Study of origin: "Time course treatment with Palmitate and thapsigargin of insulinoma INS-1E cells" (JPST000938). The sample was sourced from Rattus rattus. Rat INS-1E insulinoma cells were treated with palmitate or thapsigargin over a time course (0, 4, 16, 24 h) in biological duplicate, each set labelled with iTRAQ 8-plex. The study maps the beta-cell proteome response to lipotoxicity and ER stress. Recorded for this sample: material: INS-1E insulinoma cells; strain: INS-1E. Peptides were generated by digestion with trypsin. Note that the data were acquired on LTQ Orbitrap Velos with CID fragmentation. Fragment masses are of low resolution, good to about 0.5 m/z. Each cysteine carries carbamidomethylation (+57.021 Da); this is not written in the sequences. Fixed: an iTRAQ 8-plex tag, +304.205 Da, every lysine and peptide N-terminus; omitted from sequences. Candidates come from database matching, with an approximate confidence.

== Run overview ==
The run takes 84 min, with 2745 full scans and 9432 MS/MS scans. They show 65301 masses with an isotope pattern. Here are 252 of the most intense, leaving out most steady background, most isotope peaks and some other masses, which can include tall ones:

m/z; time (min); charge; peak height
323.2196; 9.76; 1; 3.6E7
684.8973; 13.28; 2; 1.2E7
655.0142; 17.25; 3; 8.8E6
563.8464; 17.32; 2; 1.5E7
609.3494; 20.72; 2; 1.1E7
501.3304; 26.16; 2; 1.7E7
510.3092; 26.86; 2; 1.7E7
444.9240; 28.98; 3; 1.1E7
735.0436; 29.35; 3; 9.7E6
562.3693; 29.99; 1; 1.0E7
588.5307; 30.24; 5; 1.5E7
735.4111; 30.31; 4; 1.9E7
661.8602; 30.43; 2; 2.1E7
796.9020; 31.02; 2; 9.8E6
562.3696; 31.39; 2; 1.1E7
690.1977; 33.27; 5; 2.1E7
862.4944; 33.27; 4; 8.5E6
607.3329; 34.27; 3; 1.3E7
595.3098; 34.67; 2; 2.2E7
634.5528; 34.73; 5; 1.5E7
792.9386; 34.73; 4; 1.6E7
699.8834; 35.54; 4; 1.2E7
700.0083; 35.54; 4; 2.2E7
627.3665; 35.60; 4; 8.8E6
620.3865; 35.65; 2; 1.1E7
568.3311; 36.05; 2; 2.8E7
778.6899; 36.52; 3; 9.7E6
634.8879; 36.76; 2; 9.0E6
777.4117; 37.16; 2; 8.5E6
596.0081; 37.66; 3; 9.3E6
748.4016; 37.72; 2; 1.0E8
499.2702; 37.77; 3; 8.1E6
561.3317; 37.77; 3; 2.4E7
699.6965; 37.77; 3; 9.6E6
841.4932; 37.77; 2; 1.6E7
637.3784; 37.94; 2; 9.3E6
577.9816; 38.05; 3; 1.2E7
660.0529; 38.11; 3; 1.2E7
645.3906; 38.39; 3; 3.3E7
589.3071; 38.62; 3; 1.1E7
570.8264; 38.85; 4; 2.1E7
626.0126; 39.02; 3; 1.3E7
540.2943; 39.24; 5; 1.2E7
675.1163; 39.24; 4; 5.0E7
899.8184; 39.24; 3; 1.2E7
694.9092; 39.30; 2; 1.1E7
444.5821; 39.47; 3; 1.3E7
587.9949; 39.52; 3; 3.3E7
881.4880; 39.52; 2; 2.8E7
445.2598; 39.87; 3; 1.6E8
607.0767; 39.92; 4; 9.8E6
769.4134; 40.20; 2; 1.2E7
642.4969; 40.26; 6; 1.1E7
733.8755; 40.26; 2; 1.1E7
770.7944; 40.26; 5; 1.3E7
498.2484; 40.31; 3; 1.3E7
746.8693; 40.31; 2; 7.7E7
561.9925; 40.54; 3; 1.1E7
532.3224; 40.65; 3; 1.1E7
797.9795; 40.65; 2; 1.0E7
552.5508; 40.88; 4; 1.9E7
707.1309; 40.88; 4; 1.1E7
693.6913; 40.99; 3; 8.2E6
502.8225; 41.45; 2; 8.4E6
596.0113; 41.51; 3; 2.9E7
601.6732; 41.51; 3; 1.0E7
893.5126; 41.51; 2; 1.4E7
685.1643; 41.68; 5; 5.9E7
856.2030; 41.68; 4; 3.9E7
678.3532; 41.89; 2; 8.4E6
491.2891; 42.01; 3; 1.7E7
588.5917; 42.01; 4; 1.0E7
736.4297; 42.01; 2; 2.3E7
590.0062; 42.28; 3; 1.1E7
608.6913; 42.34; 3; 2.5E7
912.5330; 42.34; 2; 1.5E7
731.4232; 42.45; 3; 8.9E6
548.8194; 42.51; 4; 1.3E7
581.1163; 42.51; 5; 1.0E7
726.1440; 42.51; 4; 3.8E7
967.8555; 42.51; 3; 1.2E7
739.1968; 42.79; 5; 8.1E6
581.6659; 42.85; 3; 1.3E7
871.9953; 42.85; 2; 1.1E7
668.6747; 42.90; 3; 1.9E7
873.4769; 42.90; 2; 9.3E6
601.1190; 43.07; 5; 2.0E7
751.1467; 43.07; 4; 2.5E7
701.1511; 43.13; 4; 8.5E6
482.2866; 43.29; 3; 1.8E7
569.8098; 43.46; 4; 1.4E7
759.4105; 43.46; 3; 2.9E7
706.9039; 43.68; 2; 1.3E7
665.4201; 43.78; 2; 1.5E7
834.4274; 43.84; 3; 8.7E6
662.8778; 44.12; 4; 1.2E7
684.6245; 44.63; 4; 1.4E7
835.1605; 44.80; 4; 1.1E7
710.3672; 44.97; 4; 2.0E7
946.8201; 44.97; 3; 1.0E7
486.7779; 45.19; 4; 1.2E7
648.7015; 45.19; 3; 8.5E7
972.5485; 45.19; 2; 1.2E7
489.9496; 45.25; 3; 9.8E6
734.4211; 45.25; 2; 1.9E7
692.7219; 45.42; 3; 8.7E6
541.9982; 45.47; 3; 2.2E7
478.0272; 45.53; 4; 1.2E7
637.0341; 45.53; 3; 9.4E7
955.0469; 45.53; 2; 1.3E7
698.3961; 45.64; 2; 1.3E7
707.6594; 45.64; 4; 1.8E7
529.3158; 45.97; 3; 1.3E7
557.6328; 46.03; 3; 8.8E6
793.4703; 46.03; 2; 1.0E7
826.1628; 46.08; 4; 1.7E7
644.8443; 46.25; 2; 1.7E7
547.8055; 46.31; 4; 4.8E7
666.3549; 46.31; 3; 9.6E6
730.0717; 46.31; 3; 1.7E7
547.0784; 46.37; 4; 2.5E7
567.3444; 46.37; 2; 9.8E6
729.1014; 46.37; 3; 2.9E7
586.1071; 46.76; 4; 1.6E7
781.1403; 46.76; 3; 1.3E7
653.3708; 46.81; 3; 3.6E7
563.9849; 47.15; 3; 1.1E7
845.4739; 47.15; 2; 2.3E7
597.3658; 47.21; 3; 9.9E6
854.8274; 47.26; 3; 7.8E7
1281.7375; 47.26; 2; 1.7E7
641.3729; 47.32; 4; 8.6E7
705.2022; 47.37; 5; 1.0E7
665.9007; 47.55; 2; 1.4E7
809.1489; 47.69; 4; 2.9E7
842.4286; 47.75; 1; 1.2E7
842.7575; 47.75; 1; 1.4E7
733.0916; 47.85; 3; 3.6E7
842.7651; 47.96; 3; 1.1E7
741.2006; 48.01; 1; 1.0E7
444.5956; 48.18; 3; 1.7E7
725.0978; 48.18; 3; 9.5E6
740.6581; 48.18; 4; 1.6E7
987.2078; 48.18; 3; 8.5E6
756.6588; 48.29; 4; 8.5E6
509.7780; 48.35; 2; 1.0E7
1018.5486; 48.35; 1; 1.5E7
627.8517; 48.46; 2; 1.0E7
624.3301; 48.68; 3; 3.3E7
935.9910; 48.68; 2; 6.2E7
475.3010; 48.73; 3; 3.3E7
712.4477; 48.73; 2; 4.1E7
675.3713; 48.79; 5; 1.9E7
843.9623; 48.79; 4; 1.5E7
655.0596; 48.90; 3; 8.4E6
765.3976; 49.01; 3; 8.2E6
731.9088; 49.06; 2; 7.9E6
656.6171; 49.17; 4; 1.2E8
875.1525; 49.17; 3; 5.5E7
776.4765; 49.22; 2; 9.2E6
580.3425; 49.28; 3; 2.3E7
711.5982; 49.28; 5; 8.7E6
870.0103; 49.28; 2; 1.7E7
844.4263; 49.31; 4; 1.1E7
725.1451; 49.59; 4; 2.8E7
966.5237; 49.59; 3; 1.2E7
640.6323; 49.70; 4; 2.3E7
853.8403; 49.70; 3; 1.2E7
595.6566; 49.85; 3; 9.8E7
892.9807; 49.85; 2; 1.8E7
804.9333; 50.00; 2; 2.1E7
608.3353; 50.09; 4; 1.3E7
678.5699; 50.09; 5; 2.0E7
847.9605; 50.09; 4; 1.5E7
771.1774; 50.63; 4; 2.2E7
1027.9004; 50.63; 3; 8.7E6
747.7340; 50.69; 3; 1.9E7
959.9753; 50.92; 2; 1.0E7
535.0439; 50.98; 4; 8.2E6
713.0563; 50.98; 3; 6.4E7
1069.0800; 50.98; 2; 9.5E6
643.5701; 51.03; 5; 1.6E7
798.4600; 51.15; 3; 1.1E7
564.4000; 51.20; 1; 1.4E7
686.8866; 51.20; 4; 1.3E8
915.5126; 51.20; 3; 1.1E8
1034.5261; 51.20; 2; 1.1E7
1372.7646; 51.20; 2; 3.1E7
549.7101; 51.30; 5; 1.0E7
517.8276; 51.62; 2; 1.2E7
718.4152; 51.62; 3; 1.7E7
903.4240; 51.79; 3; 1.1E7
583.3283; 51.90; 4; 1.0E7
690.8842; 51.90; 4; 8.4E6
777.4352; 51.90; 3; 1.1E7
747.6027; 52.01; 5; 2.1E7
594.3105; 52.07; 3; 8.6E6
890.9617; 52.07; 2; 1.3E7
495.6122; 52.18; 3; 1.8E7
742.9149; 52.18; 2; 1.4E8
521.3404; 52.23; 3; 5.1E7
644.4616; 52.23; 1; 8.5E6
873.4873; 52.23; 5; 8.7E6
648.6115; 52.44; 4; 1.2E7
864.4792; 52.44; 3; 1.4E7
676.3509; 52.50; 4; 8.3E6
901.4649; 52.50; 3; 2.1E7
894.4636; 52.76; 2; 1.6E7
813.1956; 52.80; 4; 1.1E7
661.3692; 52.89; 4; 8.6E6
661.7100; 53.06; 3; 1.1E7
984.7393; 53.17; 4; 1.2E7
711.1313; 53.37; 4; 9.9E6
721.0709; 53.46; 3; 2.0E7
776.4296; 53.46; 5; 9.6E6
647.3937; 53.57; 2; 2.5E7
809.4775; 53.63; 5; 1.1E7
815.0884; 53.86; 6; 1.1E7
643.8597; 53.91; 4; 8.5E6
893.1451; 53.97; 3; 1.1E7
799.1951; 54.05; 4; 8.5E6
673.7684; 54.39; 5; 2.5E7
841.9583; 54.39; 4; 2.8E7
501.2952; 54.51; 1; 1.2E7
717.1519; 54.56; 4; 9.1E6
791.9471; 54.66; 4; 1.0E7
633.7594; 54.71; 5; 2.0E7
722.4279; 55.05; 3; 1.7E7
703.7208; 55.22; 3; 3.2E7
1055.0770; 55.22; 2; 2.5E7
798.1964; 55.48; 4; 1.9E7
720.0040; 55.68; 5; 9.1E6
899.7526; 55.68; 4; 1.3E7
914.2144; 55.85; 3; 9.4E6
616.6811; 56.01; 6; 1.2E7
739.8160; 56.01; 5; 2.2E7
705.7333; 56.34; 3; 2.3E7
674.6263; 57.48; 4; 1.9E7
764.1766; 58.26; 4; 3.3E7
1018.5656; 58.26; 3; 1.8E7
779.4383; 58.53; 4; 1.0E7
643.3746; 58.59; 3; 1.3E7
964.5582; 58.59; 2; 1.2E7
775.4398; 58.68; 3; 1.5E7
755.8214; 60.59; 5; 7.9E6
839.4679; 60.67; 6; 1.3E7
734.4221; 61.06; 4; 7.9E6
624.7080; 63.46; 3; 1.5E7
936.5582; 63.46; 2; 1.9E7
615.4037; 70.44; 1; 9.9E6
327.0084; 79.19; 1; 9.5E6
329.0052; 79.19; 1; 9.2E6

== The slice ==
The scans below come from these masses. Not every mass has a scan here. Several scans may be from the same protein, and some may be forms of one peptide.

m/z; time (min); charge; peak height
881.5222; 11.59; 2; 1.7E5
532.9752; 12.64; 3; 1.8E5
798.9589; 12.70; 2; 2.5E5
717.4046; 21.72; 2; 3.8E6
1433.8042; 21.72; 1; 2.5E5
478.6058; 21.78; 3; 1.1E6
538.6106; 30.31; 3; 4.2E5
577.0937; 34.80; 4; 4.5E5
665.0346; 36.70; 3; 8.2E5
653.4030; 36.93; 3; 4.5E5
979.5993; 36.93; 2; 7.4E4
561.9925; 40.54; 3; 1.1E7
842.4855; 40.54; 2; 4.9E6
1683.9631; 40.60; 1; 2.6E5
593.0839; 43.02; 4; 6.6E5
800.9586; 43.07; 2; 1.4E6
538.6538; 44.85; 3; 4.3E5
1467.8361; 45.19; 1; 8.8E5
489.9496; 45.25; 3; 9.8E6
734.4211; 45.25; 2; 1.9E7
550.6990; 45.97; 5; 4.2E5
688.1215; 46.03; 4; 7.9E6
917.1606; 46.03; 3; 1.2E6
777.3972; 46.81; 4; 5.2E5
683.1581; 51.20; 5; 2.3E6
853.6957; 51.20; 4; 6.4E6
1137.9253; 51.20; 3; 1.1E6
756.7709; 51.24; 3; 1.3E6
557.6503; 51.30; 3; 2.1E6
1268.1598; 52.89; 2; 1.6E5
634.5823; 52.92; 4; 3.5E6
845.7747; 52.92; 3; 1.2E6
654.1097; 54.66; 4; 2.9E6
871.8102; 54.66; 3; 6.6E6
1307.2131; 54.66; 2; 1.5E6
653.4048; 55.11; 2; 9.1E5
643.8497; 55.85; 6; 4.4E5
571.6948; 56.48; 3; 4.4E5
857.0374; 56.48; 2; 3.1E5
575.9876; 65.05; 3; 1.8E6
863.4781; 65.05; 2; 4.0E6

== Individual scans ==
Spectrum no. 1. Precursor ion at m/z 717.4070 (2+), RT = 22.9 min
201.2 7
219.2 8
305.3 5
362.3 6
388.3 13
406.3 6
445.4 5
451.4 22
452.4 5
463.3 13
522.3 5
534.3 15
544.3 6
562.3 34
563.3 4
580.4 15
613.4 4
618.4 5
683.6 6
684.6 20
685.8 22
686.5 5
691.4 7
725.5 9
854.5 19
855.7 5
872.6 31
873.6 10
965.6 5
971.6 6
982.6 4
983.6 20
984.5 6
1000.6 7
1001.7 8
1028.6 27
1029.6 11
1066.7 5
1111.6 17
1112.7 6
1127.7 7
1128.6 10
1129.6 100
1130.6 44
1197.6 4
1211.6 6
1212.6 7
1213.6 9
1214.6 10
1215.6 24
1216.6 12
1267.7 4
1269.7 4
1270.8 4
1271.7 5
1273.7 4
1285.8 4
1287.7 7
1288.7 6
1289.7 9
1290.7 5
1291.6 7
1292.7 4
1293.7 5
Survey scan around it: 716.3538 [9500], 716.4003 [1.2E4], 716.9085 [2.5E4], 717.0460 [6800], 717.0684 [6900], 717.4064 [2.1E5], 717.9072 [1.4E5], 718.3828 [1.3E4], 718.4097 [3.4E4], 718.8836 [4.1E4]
Annotated peaks:
451.4 → y1
580.4 → y2
872.6 → y4
971.6 → y5
1028.6 → y6
406.3 → b1
463.3 → b2
562.3 → b3
725.5 → b4
854.5 → b5
983.6 → b6
691.4 → y3-H2O
445.4 → b2-H2O
544.3 → b3-H2O
965.6 → b6-H2O
534.3 → a3
452.4 → y1 isotope
855.7 → b5 isotope
873.6 → y4 isotope
984.5 → b6 isotope
1029.6 → y6 isotope
Top candidate: TGVYEEK
Conf.: secure
Runners-up: -
From: Calnexin (Canx, P35565, Rattus norvegicus)

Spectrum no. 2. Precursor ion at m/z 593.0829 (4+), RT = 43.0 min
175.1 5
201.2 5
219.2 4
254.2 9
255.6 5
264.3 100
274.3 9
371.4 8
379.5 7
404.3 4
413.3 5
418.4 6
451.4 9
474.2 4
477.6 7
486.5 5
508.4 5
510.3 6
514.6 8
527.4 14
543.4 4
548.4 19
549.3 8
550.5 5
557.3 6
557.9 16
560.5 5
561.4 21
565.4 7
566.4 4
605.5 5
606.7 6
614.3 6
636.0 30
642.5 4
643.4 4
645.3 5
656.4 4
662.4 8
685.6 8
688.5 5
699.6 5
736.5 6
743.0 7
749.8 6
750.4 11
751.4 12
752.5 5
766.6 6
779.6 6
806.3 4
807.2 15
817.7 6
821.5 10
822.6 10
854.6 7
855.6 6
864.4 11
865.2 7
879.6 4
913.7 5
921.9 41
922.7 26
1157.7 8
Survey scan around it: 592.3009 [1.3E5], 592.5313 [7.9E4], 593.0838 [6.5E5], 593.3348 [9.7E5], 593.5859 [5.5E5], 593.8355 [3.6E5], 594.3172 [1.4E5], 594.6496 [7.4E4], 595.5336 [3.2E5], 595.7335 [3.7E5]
Annotated peaks:
175.1 → y1
274.3 → y2
527.4 → y4
264.3 → y4 2+
642.5 → y5
404.3 → b1
560.5 → b2
486.5 → b6 2+
1157.7 → b8
636.0 → b9 2+
685.6 → b10 2+
749.8 → b11 2+
807.2 → b12 2+
864.4 → b13 2+
921.9 → b14 2+
413.3 → y3-NH3
662.4 → y11-H2O 2+
543.4 → b2-NH3
Top candidate: VRILANGEIVQDDDPRVR
Conf.: secure
Runners-up: -
From: Similar to RIKEN cDNA 2010107G23 (Predicted), isoform CRA_a (Fam241b, F7EPJ6, Rattus norvegicus)

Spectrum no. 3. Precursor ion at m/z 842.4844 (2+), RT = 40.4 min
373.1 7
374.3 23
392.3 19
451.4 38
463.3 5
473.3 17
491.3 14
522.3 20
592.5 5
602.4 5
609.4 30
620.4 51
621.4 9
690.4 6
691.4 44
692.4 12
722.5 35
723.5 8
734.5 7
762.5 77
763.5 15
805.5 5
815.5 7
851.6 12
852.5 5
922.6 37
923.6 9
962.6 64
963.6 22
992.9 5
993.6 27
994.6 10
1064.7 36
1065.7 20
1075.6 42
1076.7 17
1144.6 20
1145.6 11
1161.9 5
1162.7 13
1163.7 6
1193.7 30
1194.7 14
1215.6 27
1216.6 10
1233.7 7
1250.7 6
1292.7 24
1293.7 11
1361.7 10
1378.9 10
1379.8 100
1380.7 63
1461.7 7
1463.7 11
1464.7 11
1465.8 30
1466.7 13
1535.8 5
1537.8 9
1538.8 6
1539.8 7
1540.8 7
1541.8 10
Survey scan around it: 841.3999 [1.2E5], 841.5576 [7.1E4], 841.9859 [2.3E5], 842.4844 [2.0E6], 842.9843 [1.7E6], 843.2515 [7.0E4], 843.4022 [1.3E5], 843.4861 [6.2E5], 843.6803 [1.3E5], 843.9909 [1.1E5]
Annotated peaks:
451.4 → y1
522.3 → y2
609.4 → y3
722.5 → y4
851.6 → y5
922.6 → y6
993.6 → y7
1064.7 → y8
1193.7 → y9
1292.7 → y10
392.3 → b1
491.3 → b2
620.4 → b3
691.4 → b4
762.5 → b5
962.6 → b7
1075.6 → b8
1162.7 → b9
1233.7 → b10
473.3 → b2-H2O
602.4 → b3-H2O
815.5 → b6-H2O
1144.6 → b9-H2O
1215.6 → b10-H2O
463.3 → a2
734.5 → a5
805.5 → a6
621.4 → b3 isotope
692.4 → b4 isotope
723.5 → y4 isotope
763.5 → b5 isotope
852.5 → y5 isotope
923.6 → y6 isotope
963.6 → b7 isotope
994.6 → y7 isotope
1065.7 → y8 isotope
1076.7 → b8 isotope
1145.6 → b9-H2O isotope
1163.7 → b9 isotope
1194.7 → y9 isotope
1216.6 → b10-H2O isotope
1293.7 → y10 isotope
Top candidate: SVEAAAELSAK
Conf.: secure
Runners-up: -
From: Parathymosin (Ptms, P04550, Rattus norvegicus)

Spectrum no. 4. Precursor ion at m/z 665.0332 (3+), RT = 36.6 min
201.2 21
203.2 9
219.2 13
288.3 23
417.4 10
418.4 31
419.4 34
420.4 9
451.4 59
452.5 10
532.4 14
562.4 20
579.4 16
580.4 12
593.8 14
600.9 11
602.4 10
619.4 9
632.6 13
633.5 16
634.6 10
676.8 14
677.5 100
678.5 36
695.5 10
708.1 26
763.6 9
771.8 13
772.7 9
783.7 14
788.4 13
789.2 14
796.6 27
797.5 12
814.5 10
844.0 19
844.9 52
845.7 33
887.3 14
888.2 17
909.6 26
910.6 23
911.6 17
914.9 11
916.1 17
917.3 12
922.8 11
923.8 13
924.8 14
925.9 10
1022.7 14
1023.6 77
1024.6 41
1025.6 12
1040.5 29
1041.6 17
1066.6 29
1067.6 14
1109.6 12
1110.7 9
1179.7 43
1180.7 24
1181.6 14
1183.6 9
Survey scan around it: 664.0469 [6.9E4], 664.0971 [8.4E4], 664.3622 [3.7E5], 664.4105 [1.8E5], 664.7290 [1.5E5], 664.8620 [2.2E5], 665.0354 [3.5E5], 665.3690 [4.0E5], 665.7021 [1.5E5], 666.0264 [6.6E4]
Annotated peaks:
451.4 → y1
580.4 → y2
677.5 → y3
814.5 → y4
788.4 → y11 2+
418.4 → b1
532.4 → b3
1066.6 → b7
1179.7 → b8
562.4 → y2-H2O
452.5 → y1 isotope
678.5 → y3 isotope
1067.6 → b7 isotope
1180.7 → b8 isotope
Top candidate: LGGQNYELHPEK
Conf.: secure
Runners-up: -
From: Cathepsin D (Ctsd, P24268, Rattus norvegicus)

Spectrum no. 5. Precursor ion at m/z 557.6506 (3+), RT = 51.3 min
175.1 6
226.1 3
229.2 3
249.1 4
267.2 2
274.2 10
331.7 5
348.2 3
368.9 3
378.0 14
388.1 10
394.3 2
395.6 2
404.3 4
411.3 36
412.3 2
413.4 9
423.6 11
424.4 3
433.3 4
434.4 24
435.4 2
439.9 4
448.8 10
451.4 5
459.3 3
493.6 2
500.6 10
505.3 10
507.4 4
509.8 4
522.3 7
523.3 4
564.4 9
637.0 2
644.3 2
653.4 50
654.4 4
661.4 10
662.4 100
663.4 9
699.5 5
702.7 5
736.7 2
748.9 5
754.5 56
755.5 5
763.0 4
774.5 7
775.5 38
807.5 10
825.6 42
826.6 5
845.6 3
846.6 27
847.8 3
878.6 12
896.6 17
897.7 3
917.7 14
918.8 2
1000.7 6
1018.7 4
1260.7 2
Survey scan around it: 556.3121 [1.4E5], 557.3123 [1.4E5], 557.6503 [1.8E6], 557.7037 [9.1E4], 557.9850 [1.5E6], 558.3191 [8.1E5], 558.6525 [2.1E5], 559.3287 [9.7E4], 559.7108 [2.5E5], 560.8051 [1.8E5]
Annotated peaks:
175.1 → y1
274.2 → y2
411.3 → y3
653.4 → y5
754.5 → y6
378.0 → y6 2+
825.6 → y7
896.6 → y8
448.8 → y8 2+
505.3 → y9 2+
434.4 → b1
662.4 → b3
775.5 → b4
846.6 → b5
917.7 → b6
459.3 → b6 2+
1018.7 → b7
509.8 → b7 2+
1260.7 → b9
699.5 → b10 2+
394.3 → y3-NH3
522.3 → y4-H2O
807.5 → y7-H2O
404.3 → y7-H2O 2+
878.6 → y8-H2O
644.3 → b3-H2O
413.4 → y7 2+ or y11 3+
412.3 → y3 isotope
435.4 → b1 isotope
654.4 → y5 isotope
663.4 → b3 isotope
755.5 → y6 isotope
826.6 → y7 isotope
847.8 → b5 isotope
897.7 → y8 isotope
918.8 → b6 isotope
Top candidate: EIDIAATLEHVR
Conf.: secure
Runners-up: -
From: Receptor-type tyrosine-protein phosphatase-like N (Ptprn, Q63259, Rattus norvegicus)

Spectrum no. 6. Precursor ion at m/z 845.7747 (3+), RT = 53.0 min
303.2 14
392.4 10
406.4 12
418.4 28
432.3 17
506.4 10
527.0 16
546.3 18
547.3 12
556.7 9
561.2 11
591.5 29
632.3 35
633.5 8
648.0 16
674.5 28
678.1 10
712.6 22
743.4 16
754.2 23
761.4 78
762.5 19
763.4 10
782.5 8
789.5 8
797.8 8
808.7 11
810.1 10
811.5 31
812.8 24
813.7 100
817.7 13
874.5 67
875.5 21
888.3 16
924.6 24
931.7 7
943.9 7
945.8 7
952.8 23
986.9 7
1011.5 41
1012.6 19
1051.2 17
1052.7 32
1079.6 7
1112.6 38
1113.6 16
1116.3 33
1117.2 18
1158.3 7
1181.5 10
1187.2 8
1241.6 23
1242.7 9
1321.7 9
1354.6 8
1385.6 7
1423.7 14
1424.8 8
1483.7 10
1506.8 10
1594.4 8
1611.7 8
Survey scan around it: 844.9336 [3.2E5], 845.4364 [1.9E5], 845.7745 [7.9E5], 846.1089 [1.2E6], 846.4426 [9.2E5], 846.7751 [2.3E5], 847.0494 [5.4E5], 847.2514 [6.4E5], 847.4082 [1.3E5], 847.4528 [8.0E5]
Annotated peaks:
303.2 → y3
432.3 → y4
561.2 → y5
632.3 → y6
761.4 → y7
874.5 → y8
1011.5 → y9
506.4 → y9 2+
1112.6 → y10
556.7 → y10 2+
1241.6 → y11
1354.6 → y12
678.1 → y12 2+
1483.7 → y13
1611.7 → y14
931.7 → y16 2+
418.4 → b1
546.3 → b2
674.5 → b3
811.5 → b4
406.4 → b4 2+
924.6 → b5
527.0 → b6 2+
591.5 → b7 2+
648.0 → b8 2+
1423.7 → b9
712.6 → b9 2+
888.3 → b12 2+
952.8 → b13 2+
743.4 → y7-H2O
754.2 → b10-H2O 2+
1052.7 → b6 or b15 2+
1181.5 → b18 2+ or b7
633.5 → y6 isotope
762.5 → y7 isotope
875.5 → y8 isotope
1012.6 → y9 isotope
1113.6 → y10 isotope
1242.7 → y11 isotope
1424.8 → b9 isotope
Top candidate: LQQHIQELETHLEAEEGAR
Conf.: secure
Runners-up: -
From: Myosin heavy chain 14 (Myh14, A0A8I6A9A3, Rattus norvegicus)

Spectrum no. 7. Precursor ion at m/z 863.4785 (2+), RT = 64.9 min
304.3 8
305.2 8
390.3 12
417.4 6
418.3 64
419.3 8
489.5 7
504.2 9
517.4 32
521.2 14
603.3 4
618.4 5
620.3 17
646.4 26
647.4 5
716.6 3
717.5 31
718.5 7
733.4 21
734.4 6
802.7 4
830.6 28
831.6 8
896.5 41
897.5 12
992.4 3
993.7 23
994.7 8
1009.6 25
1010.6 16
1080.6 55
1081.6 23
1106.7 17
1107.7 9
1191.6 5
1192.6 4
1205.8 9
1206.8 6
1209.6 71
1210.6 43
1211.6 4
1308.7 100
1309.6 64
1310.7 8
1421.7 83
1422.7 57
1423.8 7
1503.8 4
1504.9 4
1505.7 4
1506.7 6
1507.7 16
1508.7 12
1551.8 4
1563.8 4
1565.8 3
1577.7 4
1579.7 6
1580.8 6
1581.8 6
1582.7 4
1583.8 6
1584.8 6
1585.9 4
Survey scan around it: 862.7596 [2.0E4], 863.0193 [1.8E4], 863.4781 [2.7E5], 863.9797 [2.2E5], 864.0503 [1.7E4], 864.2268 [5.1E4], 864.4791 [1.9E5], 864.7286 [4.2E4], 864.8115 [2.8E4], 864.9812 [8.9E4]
Annotated peaks:
304.3 → y2
521.2 → y4
620.3 → y5
733.4 → y6
896.5 → y7
1009.6 → y8
1080.6 → y9
1209.6 → y10
1308.7 → y11
418.3 → b1
517.4 → b2
646.4 → b3
717.5 → b4
830.6 → b5
993.7 → b6
1106.7 → b7
1205.8 → b8
1551.8 → b11
504.2 → y4-NH3
603.3 → y5-NH3
992.4 → y8-NH3
1191.6 → y10-H2O
390.3 → a1
489.5 → a2
618.4 → a3
802.7 → a5
419.3 → b1 isotope
647.4 → b3 isotope
718.5 → b4 isotope
734.4 → y6 isotope
831.6 → b5 isotope
897.5 → y7 isotope
994.7 → b6 isotope
1010.6 → y8 isotope
1081.6 → y9 isotope
1107.7 → b7 isotope
1206.8 → b8 isotope
1210.6 → y10 isotope
1309.6 → y11 isotope
Top candidate: LVEALYLVCGER
Conf.: secure
Runners-up: -
From: Insulin-1 (Ins1, P01322, Rattus norvegicus) (or a close relative)

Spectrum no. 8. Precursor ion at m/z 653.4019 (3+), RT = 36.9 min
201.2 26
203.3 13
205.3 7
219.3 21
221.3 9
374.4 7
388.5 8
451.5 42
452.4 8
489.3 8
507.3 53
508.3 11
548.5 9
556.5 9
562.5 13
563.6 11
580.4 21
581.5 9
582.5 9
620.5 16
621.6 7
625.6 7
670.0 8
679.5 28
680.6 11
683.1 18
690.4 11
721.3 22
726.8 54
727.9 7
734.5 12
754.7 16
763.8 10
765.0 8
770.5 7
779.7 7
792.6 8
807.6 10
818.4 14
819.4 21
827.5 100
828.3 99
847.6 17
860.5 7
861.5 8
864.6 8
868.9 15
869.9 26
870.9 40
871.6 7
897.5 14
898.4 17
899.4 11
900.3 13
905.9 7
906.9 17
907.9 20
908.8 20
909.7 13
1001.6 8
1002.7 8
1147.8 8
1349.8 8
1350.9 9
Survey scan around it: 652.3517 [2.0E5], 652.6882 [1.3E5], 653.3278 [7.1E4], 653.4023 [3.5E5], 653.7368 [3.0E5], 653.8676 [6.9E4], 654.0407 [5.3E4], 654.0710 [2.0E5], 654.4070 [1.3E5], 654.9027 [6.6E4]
Annotated peaks:
451.5 → y1
580.4 → y2
679.5 → y3
556.5 → y4 2+
670.0 → y7 2+
726.8 → y8 2+
507.3 → b2
620.5 → b3
734.5 → b5
847.6 → b6
690.4 → b8 2+
754.7 → b9 2+
562.5 → y2-H2O
489.3 → b2-H2O
452.4 → y1 isotope
508.3 → b2 isotope
581.5 → y2 isotope
621.6 → b3 isotope
680.6 → y3 isotope
Top candidate: SDLGGIKVEK
Conf.: probable
Runners-up: -
From: Cathepsin D (Ctsd, P24268, Rattus norvegicus)

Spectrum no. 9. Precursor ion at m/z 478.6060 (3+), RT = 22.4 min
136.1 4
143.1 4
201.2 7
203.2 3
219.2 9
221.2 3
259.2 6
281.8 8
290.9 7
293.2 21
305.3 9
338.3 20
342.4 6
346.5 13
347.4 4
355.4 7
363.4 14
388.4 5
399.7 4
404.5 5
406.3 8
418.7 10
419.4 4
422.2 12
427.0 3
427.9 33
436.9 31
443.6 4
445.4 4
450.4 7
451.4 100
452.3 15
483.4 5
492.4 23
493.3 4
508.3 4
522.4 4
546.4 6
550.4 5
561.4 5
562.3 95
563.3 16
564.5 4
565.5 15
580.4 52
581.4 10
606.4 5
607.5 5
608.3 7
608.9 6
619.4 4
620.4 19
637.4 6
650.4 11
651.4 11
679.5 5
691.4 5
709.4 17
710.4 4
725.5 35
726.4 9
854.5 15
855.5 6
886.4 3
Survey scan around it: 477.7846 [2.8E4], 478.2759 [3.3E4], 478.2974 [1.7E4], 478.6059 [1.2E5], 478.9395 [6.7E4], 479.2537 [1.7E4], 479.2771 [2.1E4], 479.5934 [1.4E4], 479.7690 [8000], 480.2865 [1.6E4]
The same neutral mass as scan 1, in a different charge state. Shared peaks include scan 1's b1, b3, b4, b5, y1 and y2.
Annotated peaks:
451.4 → y1
580.4 → y2
709.4 → y3
436.9 → y4 2+
406.3 → b1
562.3 → b3
725.5 → b4
363.4 → b4 2+
854.5 → b5
427.9 → b5 2+
492.4 → b6 2+
691.4 → y3-H2O
418.7 → b5-H2O 2+
136.1 → immonium Y
452.3 → y1 isotope
581.4 → y2 isotope
710.4 → y3 isotope
726.4 → b4 isotope
Top candidate: TGVYEEK
Conf.: secure
Runners-up: -
From: Calnexin (Canx, P35565, Rattus norvegicus)

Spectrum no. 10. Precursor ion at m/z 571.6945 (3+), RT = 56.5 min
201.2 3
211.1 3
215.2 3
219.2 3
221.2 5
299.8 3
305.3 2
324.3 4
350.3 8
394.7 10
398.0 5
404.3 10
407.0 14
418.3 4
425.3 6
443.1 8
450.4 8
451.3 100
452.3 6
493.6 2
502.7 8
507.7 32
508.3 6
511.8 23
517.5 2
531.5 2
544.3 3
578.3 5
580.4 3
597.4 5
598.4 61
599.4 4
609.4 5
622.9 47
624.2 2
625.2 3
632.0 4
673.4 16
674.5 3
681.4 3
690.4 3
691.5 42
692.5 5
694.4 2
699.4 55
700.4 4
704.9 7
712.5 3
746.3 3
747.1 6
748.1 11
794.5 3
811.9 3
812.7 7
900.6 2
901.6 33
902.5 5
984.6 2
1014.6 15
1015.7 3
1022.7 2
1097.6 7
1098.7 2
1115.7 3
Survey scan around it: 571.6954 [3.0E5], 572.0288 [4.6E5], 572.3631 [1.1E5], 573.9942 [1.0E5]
Annotated peaks:
451.3 → y1
598.4 → y2
699.4 → y3
350.3 → y3 2+
407.0 → y4 2+
1022.7 → y6
511.8 → y6 2+
404.3 → b1
578.3 → b3
691.5 → b4
394.7 → b5 2+
901.6 → b6
1014.6 → b7
507.7 → b7 2+
1115.7 → b8
632.0 → b9 2+
580.4 → y2-H2O
794.5 → y4-H2O
673.4 → b4-H2O
622.9 → b9-H2O 2+
452.3 → y1 isotope
599.4 → y2 isotope
674.5 → b4-H2O isotope
692.5 → b4 isotope
700.4 → y3 isotope
902.5 → b6 isotope
1015.7 → b7 isotope
Top candidate: VSSLPIITFK
Conf.: secure
Runners-up: -
From: Cathepsin D (Ctsd, P24268, Rattus norvegicus)

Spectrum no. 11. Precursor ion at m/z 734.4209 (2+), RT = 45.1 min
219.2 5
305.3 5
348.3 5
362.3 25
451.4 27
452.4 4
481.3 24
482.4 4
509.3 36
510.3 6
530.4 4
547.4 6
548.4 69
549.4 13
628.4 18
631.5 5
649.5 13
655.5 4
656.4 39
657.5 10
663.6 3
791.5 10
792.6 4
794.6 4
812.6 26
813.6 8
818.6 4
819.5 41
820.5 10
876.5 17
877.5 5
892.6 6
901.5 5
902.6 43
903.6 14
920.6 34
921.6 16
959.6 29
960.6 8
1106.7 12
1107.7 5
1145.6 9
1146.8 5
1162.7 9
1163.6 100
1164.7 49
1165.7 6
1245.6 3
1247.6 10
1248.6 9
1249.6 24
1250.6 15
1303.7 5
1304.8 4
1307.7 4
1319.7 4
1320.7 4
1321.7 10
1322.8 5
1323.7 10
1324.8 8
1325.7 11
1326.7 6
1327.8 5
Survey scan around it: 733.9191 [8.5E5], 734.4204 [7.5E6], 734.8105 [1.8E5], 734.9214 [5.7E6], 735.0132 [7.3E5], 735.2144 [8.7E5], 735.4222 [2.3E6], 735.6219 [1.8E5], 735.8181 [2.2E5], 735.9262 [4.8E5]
Annotated peaks:
451.4 → y1
548.4 → y2
649.5 → y3
812.6 → y4
959.6 → y5
1106.7 → y6
362.3 → b1
509.3 → b2
656.4 → b3
819.5 → b4
920.6 → b5
530.4 → y2-H2O
631.5 → y3-H2O
794.6 → y4-H2O
902.6 → b5-H2O
481.3 → a2
628.4 → a3
791.5 → a4
892.6 → a5
452.4 → y1 isotope
510.3 → b2 isotope
549.4 → y2 isotope
657.5 → b3 isotope
813.6 → y4 isotope
820.5 → b4 isotope
903.6 → b5-H2O isotope
921.6 → b5 isotope
960.6 → y5 isotope
1107.7 → y6 isotope
Top candidate: GFFYTPK
Conf.: secure
Runners-up: -
From: Insulin-1 (Ins1, P01322, Rattus norvegicus)

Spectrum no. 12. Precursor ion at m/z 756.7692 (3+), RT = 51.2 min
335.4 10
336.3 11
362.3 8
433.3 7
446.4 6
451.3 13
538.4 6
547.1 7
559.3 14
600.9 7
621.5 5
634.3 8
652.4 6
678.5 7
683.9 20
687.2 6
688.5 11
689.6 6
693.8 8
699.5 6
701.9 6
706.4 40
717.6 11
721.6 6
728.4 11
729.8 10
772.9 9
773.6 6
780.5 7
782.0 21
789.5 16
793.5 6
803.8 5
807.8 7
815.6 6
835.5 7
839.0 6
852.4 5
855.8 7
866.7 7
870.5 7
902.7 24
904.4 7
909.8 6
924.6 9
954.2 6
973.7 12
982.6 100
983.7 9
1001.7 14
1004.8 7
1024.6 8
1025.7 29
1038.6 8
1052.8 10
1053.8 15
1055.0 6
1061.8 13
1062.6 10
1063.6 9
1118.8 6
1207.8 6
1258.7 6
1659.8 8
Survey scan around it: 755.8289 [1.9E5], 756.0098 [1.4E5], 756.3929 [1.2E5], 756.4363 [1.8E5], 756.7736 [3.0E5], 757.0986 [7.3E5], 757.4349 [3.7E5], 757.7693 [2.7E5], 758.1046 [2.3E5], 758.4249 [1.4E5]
Annotated peaks:
446.4 → y4
559.3 → y5
688.5 → y6
789.5 → y7
902.7 → y8
1001.7 → y9
717.6 → y10 2+
954.2 → y15 2+
362.3 → b1
433.3 → b2
706.4 → b5
835.5 → b6
683.9 → b8 2+
855.8 → b11 2+
909.8 → y14-H2O 2+
678.5 → a5
782.0 → y11 2+ or b10-H2O 2+
689.6 → y6 isotope
Top candidate: GAGTDEKVLTEIIASR
Conf.: secure
Runners-up: -
From: Annexin A5 (Anxa5, P14668, Rattus norvegicus)

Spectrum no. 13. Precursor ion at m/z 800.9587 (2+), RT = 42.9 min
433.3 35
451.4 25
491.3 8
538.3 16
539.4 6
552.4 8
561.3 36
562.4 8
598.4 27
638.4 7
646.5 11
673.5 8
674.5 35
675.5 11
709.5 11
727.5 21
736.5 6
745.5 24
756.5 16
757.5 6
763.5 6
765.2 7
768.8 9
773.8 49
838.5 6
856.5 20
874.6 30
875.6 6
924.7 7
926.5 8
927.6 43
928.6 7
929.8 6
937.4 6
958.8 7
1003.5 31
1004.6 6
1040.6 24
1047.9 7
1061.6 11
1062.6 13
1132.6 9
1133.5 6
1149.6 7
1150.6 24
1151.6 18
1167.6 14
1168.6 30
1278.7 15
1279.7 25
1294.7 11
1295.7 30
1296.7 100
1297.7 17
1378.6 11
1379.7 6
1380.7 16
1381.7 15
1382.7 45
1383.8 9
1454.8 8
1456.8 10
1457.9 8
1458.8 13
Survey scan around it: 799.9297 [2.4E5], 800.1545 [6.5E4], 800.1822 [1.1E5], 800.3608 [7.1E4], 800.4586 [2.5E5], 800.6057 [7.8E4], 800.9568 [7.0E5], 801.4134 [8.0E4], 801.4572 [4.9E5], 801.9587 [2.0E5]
Annotated peaks:
451.4 → y1
598.4 → y2
727.5 → y3
856.5 → y4
927.6 → y5
1040.6 → y6
1168.6 → y7
433.3 → b1
561.3 → b2
674.5 → b3
745.5 → b4
874.6 → b5
1003.5 → b6
1150.6 → b7
709.5 → y3-H2O
838.5 → y4-H2O
1132.6 → b7-H2O
646.5 → a3
562.4 → b2 isotope
675.5 → b3 isotope
875.6 → b5 isotope
928.6 → y5 isotope
1004.6 → b6 isotope
1151.6 → b7 isotope
Top candidate: QQIAEEFK
Conf.: secure
Runners-up: -
From: Annexin A5 (Anxa5, P14668, Rattus norvegicus)

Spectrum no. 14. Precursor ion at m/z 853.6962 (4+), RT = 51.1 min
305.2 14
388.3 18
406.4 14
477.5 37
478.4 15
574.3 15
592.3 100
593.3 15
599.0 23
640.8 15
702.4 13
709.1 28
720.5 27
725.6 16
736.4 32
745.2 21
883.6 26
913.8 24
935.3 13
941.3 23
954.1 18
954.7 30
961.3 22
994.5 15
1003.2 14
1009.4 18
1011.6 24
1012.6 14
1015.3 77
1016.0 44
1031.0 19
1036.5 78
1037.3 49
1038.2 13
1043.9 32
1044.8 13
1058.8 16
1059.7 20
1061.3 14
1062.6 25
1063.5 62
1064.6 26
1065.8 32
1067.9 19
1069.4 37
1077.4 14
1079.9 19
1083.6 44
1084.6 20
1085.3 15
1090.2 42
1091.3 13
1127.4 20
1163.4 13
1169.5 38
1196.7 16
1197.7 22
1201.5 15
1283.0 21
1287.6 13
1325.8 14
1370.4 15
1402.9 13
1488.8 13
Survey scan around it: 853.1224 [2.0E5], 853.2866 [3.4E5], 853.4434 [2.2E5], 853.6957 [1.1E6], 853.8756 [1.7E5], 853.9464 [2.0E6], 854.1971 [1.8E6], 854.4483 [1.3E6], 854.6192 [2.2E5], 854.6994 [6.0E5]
Annotated peaks:
736.4 → y3
883.6 → y4
954.7 → y5
1083.6 → y6
1196.7 → y7
599.0 → y7 2+
1325.8 → y8
1488.8 → y9
745.2 → y9 2+
961.3 → y10 2+
1063.5 → y12 2+
1201.5 → y14 2+
1283.0 → y15 2+
941.3 → y17 3+
1003.2 → y19 3+
406.4 → b1
477.5 → b2
592.3 → b3
720.5 → b4
1011.6 → b6
1287.6 → b8
1043.9 → b12 2+
702.4 → b4-H2O
994.5 → b6-NH3
478.4 → b2 isotope
593.3 → b3 isotope
1012.6 → b6 isotope
1084.6 → y6 isotope
Top candidate: TADQQYM[Oxidation]EGFKYELEAFKER
Conf.: secure
Runners-up: -
From: Hsp90 co-chaperone Cdc37 (Cdc37, Q63692, Rattus norvegicus)

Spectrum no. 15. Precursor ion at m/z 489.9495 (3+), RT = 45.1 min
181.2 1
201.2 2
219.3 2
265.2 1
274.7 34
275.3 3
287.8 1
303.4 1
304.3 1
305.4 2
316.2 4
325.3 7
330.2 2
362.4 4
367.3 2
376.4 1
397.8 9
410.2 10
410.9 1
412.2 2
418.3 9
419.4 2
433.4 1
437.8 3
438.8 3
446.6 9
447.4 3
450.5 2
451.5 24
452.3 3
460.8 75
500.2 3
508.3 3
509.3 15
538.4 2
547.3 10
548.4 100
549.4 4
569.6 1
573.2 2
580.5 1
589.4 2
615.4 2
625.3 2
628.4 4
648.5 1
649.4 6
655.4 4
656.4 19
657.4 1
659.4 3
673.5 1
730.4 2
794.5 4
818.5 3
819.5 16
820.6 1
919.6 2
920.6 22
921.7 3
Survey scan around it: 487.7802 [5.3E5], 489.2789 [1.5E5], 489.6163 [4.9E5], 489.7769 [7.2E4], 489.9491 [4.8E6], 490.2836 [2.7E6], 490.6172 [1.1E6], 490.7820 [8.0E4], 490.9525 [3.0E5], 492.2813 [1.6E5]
Same neutral mass as scan 11, at another charge and at about the same time. Recurring here: that scan's b1, b3, b4, b5, y1, y2 and y3.
Annotated peaks:
451.5 → y1
548.4 → y2
274.7 → y2 2+
649.4 → y3
325.3 → y3 2+
362.4 → b1
656.4 → b3
819.5 → b4
410.2 → b4 2+
920.6 → b5
460.8 → b5 2+
794.5 → y4-H2O
397.8 → y4-H2O 2+
628.4 → a3
509.3 → b2 or b6 2+
452.3 → y1 isotope
549.4 → y2 isotope
657.4 → b3 isotope
820.6 → b4 isotope
921.7 → b5 isotope
Top candidate: GFFYTPK
Conf.: secure
Runners-up: -
From: Insulin-1 (Ins1, P01322, Rattus norvegicus)

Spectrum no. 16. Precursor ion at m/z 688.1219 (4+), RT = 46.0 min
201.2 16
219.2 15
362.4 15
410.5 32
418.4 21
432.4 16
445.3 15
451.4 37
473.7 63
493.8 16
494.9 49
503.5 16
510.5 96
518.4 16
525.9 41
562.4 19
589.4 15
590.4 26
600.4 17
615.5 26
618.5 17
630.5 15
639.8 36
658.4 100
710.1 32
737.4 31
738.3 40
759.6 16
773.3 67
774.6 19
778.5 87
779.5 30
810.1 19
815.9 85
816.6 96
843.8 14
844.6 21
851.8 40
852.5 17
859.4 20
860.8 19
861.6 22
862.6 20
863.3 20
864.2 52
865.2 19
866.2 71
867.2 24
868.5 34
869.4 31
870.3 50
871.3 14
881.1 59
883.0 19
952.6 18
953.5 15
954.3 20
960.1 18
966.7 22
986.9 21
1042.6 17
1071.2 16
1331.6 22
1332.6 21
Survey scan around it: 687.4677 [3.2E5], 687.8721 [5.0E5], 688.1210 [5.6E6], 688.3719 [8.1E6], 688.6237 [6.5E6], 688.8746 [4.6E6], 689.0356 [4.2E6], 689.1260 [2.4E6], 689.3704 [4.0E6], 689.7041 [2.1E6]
Annotated peaks:
451.4 → y1
410.5 → y4 2+
510.5 → y6 2+
710.1 → y10 2+
473.7 → y10 3+
986.9 → y15 2+
658.4 → y15 3+
362.4 → b1
562.4 → b3
778.5 → b5
1331.6 → b10
773.3 → b12 2+
866.2 → b14 2+
589.4 → y2-H2O
590.4 → y2-NH3
445.3 → b2-H2O
779.5 → b5 isotope
1332.6 → b10 isotope
Top candidate: GTVTDFSGFDGRADAEVLRK
Conf.: probable
Runners-up: -
From: Annexin A5 (Anxa5, P14668, Rattus norvegicus)

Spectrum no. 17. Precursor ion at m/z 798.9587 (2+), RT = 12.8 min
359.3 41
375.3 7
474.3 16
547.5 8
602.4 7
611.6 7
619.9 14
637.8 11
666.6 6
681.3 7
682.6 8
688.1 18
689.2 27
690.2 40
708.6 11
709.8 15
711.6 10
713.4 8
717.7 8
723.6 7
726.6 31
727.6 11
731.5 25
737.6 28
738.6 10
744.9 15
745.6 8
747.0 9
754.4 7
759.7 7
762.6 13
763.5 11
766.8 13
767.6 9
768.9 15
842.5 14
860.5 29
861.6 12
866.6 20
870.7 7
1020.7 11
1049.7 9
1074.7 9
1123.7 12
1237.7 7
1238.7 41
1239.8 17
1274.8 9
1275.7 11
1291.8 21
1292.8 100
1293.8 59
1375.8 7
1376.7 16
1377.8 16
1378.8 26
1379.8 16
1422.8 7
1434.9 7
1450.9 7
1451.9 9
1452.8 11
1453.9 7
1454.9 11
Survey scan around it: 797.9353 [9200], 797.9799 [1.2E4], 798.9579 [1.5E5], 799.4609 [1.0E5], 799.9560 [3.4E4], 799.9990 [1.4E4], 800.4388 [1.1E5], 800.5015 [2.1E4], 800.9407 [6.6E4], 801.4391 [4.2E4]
Annotated peaks:
359.3 → y3
474.3 → y4
731.5 → y6
860.5 → y7
737.6 → b1
866.6 → b2
1123.7 → b4
1238.7 → b5
1422.8 → b7
713.4 → y6-H2O
842.5 → y7-H2O
738.6 → b1 isotope
861.6 → y7 isotope
1239.8 → b5 isotope
Top candidate: KEQEDLAR
Conf.: secure
Runners-up: -
From: ADP-ribosylation factor GTPase-activating protein 3 (Arfgap3, Q4KLN7, Rattus norvegicus)

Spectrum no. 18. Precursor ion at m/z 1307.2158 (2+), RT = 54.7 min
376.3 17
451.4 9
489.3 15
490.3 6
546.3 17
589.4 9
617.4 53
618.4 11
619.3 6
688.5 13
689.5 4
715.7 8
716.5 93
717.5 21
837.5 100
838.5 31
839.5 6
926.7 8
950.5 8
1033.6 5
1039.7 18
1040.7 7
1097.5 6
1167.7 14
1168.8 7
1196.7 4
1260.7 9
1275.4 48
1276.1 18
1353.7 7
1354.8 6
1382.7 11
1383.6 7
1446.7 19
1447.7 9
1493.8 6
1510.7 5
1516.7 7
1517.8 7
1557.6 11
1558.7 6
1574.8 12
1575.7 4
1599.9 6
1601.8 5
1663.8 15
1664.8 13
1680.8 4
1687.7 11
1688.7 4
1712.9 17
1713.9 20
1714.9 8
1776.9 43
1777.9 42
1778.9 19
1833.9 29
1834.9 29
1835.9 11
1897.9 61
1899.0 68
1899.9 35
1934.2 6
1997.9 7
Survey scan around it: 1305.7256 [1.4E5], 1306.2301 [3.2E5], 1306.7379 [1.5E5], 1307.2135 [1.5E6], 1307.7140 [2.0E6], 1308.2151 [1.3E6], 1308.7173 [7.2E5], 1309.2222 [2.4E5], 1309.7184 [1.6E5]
Annotated peaks:
451.4 → y1
837.5 → y4
950.5 → y5
1097.5 → y6
1260.7 → y7
1446.7 → y9
1574.8 → y10
1687.7 → y11
1897.9 → y13
376.3 → b1
489.3 → b2
546.3 → b3
617.4 → b4
716.5 → b5
926.7 → b7
1039.7 → b8
1167.7 → b9
1353.7 → b11
1516.7 → b12
1663.8 → b13
1776.9 → b14
1557.6 → y10-NH3
589.4 → a4
688.5 → a5
1196.7 → a10
490.3 → b2 isotope
618.4 → b4 isotope
717.5 → b5 isotope
838.5 → y4 isotope
1040.7 → b8 isotope
1168.8 → b9 isotope
1354.8 → b11 isotope
1447.7 → y9 isotope
1517.8 → b12 isotope
1558.7 → y10-NH3 isotope
1575.7 → y10 isotope
1664.8 → b13 isotope
1688.7 → y11 isotope
1777.9 → b14 isotope
1899.0 → y13 isotope
Top candidate: AIGAVPLIQGEYM[Oxidation]IPCEK
Conf.: secure
Runners-up: -
From: Cathepsin D (Ctsd, P24268, Rattus norvegicus)

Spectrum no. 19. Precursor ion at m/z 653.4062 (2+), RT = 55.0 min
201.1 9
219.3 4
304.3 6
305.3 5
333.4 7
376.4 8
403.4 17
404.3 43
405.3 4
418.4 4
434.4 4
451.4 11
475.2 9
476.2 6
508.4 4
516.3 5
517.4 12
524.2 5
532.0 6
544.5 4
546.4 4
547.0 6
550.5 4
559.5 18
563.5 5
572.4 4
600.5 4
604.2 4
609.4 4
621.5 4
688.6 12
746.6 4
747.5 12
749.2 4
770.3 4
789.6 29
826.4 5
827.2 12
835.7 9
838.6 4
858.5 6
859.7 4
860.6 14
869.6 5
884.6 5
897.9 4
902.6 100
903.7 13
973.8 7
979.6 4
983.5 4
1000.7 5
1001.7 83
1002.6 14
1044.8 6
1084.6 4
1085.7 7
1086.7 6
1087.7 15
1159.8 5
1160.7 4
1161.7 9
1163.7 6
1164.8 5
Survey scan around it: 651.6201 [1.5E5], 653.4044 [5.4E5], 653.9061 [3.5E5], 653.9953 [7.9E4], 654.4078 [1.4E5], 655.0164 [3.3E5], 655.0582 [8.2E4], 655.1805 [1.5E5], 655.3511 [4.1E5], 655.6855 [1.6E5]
Relative to scan 12, the neutral mass is about 962.49 Da lighter. The peaks in common include that scan's y5, y6, y7 and y8.
Annotated peaks:
333.4 → y3
559.5 → y5
688.6 → y6
789.6 → y7
902.6 → y8
404.3 → b1
517.4 → b2
747.5 → b4
860.6 → b5
973.8 → b6
1044.8 → b7
884.6 → y8-H2O
600.5 → b3-H2O
376.4 → a1
405.3 → b1 isotope
903.7 → y8 isotope
Top candidate: VLTEIIASR
Conf.: secure
Runners-up: -
From: Annexin A5 (Anxa5, P14668, Rattus norvegicus)

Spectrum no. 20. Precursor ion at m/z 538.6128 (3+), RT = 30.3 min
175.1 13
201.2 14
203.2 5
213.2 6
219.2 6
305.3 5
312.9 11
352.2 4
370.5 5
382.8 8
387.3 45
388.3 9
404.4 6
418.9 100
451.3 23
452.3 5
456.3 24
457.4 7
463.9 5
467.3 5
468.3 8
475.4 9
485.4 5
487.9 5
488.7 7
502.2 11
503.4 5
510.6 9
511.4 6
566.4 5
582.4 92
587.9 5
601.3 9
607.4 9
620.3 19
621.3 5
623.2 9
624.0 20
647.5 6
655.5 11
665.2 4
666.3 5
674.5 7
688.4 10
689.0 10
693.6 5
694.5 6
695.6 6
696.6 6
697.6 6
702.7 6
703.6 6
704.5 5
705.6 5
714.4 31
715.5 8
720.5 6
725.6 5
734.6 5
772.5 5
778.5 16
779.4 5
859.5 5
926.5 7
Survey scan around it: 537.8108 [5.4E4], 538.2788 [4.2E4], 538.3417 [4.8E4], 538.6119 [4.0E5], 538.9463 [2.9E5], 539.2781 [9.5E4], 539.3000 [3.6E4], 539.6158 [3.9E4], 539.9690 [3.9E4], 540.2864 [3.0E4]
Annotated peaks:
175.1 → y1
451.3 → y3
566.4 → y4
778.5 → y6
468.3 → b1
312.9 → b2 2+
418.9 → b4 2+
475.4 → b5 2+
582.4 → b7 2+
720.5 → b9 2+
607.4 → b2-NH3
452.3 → y3 isotope
779.4 → y6 isotope
Top candidate: YRPDLVDM[Oxidation]ER
Conf.: secure
Runners-up: -
From: Microtubule-actin cross-linking factor 1 (Macf1, D3ZHV2, Rattus norvegicus)

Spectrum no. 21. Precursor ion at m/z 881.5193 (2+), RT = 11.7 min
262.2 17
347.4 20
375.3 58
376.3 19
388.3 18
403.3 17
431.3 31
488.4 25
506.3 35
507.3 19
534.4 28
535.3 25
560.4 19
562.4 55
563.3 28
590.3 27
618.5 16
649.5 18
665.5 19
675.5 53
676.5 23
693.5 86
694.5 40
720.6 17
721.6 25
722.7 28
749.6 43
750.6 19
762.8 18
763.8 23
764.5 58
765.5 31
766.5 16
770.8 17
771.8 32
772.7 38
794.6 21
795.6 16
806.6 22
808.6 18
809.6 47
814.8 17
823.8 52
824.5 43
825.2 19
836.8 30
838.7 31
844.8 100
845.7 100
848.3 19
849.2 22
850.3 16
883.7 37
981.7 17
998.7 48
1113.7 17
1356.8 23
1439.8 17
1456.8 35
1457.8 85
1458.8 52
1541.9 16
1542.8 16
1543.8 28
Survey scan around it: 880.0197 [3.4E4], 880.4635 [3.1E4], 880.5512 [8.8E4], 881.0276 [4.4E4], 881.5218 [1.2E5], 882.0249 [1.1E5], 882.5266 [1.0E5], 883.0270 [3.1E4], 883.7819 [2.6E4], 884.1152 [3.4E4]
Annotated peaks:
883.7 → y2
998.7 → y3
1113.7 → y4
1356.8 → y7
649.5 → b4
764.5 → b5
981.7 → y3-NH3
560.4 → b3-H2O
765.5 → b5 isotope
Top candidate: TATADDKK
Conf.: uncertain
Runners-up: -
From: Transcription factor BTF3 (Btf3, A6I541, Rattus norvegicus), if the peptide is right

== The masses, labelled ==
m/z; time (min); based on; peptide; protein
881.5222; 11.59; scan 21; TATADDKK (uncertain); Btf3, if the peptide is right
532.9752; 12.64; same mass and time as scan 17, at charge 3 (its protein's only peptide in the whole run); KEQEDLAR; Arfgap3 (rests on one peptide)
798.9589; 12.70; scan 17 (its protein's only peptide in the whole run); KEQEDLAR; Arfgap3 (rests on one peptide)
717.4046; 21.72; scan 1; TGVYEEK; Canx
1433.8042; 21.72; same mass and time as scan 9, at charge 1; TGVYEEK; Canx
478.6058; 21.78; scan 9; TGVYEEK; Canx
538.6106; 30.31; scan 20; YRPDLVDM[Oxidation]ER; Macf1
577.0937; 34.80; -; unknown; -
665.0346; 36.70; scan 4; LGGQNYELHPEK; Ctsd
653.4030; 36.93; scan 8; SDLGGIKVEK; Ctsd
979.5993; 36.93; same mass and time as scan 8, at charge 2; SDLGGIKVEK; Ctsd
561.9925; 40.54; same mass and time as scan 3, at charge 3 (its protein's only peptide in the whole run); SVEAAAELSAK; Ptms (rests on one peptide)
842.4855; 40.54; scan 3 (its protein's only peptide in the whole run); SVEAAAELSAK; Ptms (rests on one peptide)
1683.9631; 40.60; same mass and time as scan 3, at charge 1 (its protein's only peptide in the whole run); SVEAAAELSAK; Ptms (rests on one peptide)
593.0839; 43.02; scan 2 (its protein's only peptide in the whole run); VRILANGEIVQDDDPRVR; Fam241b (rests on one peptide)
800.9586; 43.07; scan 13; QQIAEEFK; Anxa5
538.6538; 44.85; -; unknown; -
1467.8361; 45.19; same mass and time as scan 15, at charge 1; GFFYTPK; Ins1
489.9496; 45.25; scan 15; GFFYTPK; Ins1
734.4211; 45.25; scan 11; GFFYTPK; Ins1
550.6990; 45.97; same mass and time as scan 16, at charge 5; GTVTDFSGFDGRADAEVLRK; Anxa5
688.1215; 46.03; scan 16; GTVTDFSGFDGRADAEVLRK; Anxa5
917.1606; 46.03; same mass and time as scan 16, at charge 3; GTVTDFSGFDGRADAEVLRK; Anxa5
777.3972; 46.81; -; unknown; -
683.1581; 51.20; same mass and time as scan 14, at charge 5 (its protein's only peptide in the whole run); TADQQYM[Oxidation]EGFKYELEAFKER; Cdc37 (rests on one peptide)
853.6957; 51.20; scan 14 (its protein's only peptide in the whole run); TADQQYM[Oxidation]EGFKYELEAFKER; Cdc37 (rests on one peptide)
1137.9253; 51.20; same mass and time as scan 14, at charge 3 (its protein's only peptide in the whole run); TADQQYM[Oxidation]EGFKYELEAFKER; Cdc37 (rests on one peptide)
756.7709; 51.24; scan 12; GAGTDEKVLTEIIASR; Anxa5
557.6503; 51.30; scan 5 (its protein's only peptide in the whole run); EIDIAATLEHVR; Ptprn (rests on one peptide)
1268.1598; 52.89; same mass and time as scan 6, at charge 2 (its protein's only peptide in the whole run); LQQHIQELETHLEAEEGAR; Myh14 (rests on one peptide)
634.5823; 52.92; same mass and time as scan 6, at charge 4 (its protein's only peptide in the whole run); LQQHIQELETHLEAEEGAR; Myh14 (rests on one peptide)
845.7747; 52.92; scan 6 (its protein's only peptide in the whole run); LQQHIQELETHLEAEEGAR; Myh14 (rests on one peptide)
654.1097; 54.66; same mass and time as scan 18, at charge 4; AIGAVPLIQGEYM[Oxidation]IPCEK; Ctsd
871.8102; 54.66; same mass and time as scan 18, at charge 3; AIGAVPLIQGEYM[Oxidation]IPCEK; Ctsd
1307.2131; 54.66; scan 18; AIGAVPLIQGEYM[Oxidation]IPCEK; Ctsd
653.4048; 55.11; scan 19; VLTEIIASR; Anxa5
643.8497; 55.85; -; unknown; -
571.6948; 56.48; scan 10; VSSLPIITFK; Ctsd
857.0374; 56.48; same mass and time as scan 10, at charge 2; VSSLPIITFK; Ctsd
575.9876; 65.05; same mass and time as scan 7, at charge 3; LVEALYLVCGER; Ins1 (or a close relative)
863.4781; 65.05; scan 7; LVEALYLVCGER; Ins1 (or a close relative)

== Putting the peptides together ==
- Scans 4, 8, 10 and 18: 4 peptides of Cathepsin D (Ctsd, P24268, Rattus norvegicus). These scans cover residues 162-171 and 309-348 of its 407 residues.
- Scans 7, 11 and 15: 2 peptides of Insulin-1 (Ins1, P01322, Rattus norvegicus). These scans cover residues 35-53 of its 110 residues. 1 of the peptides could also come from a close relative.
- Scans 12, 13, 16 and 19: 4 peptides of Annexin A5 (Anxa5, P14668, Rattus norvegicus). These scans cover residues 5-24, 49-56 and 100-115 of its 319 residues.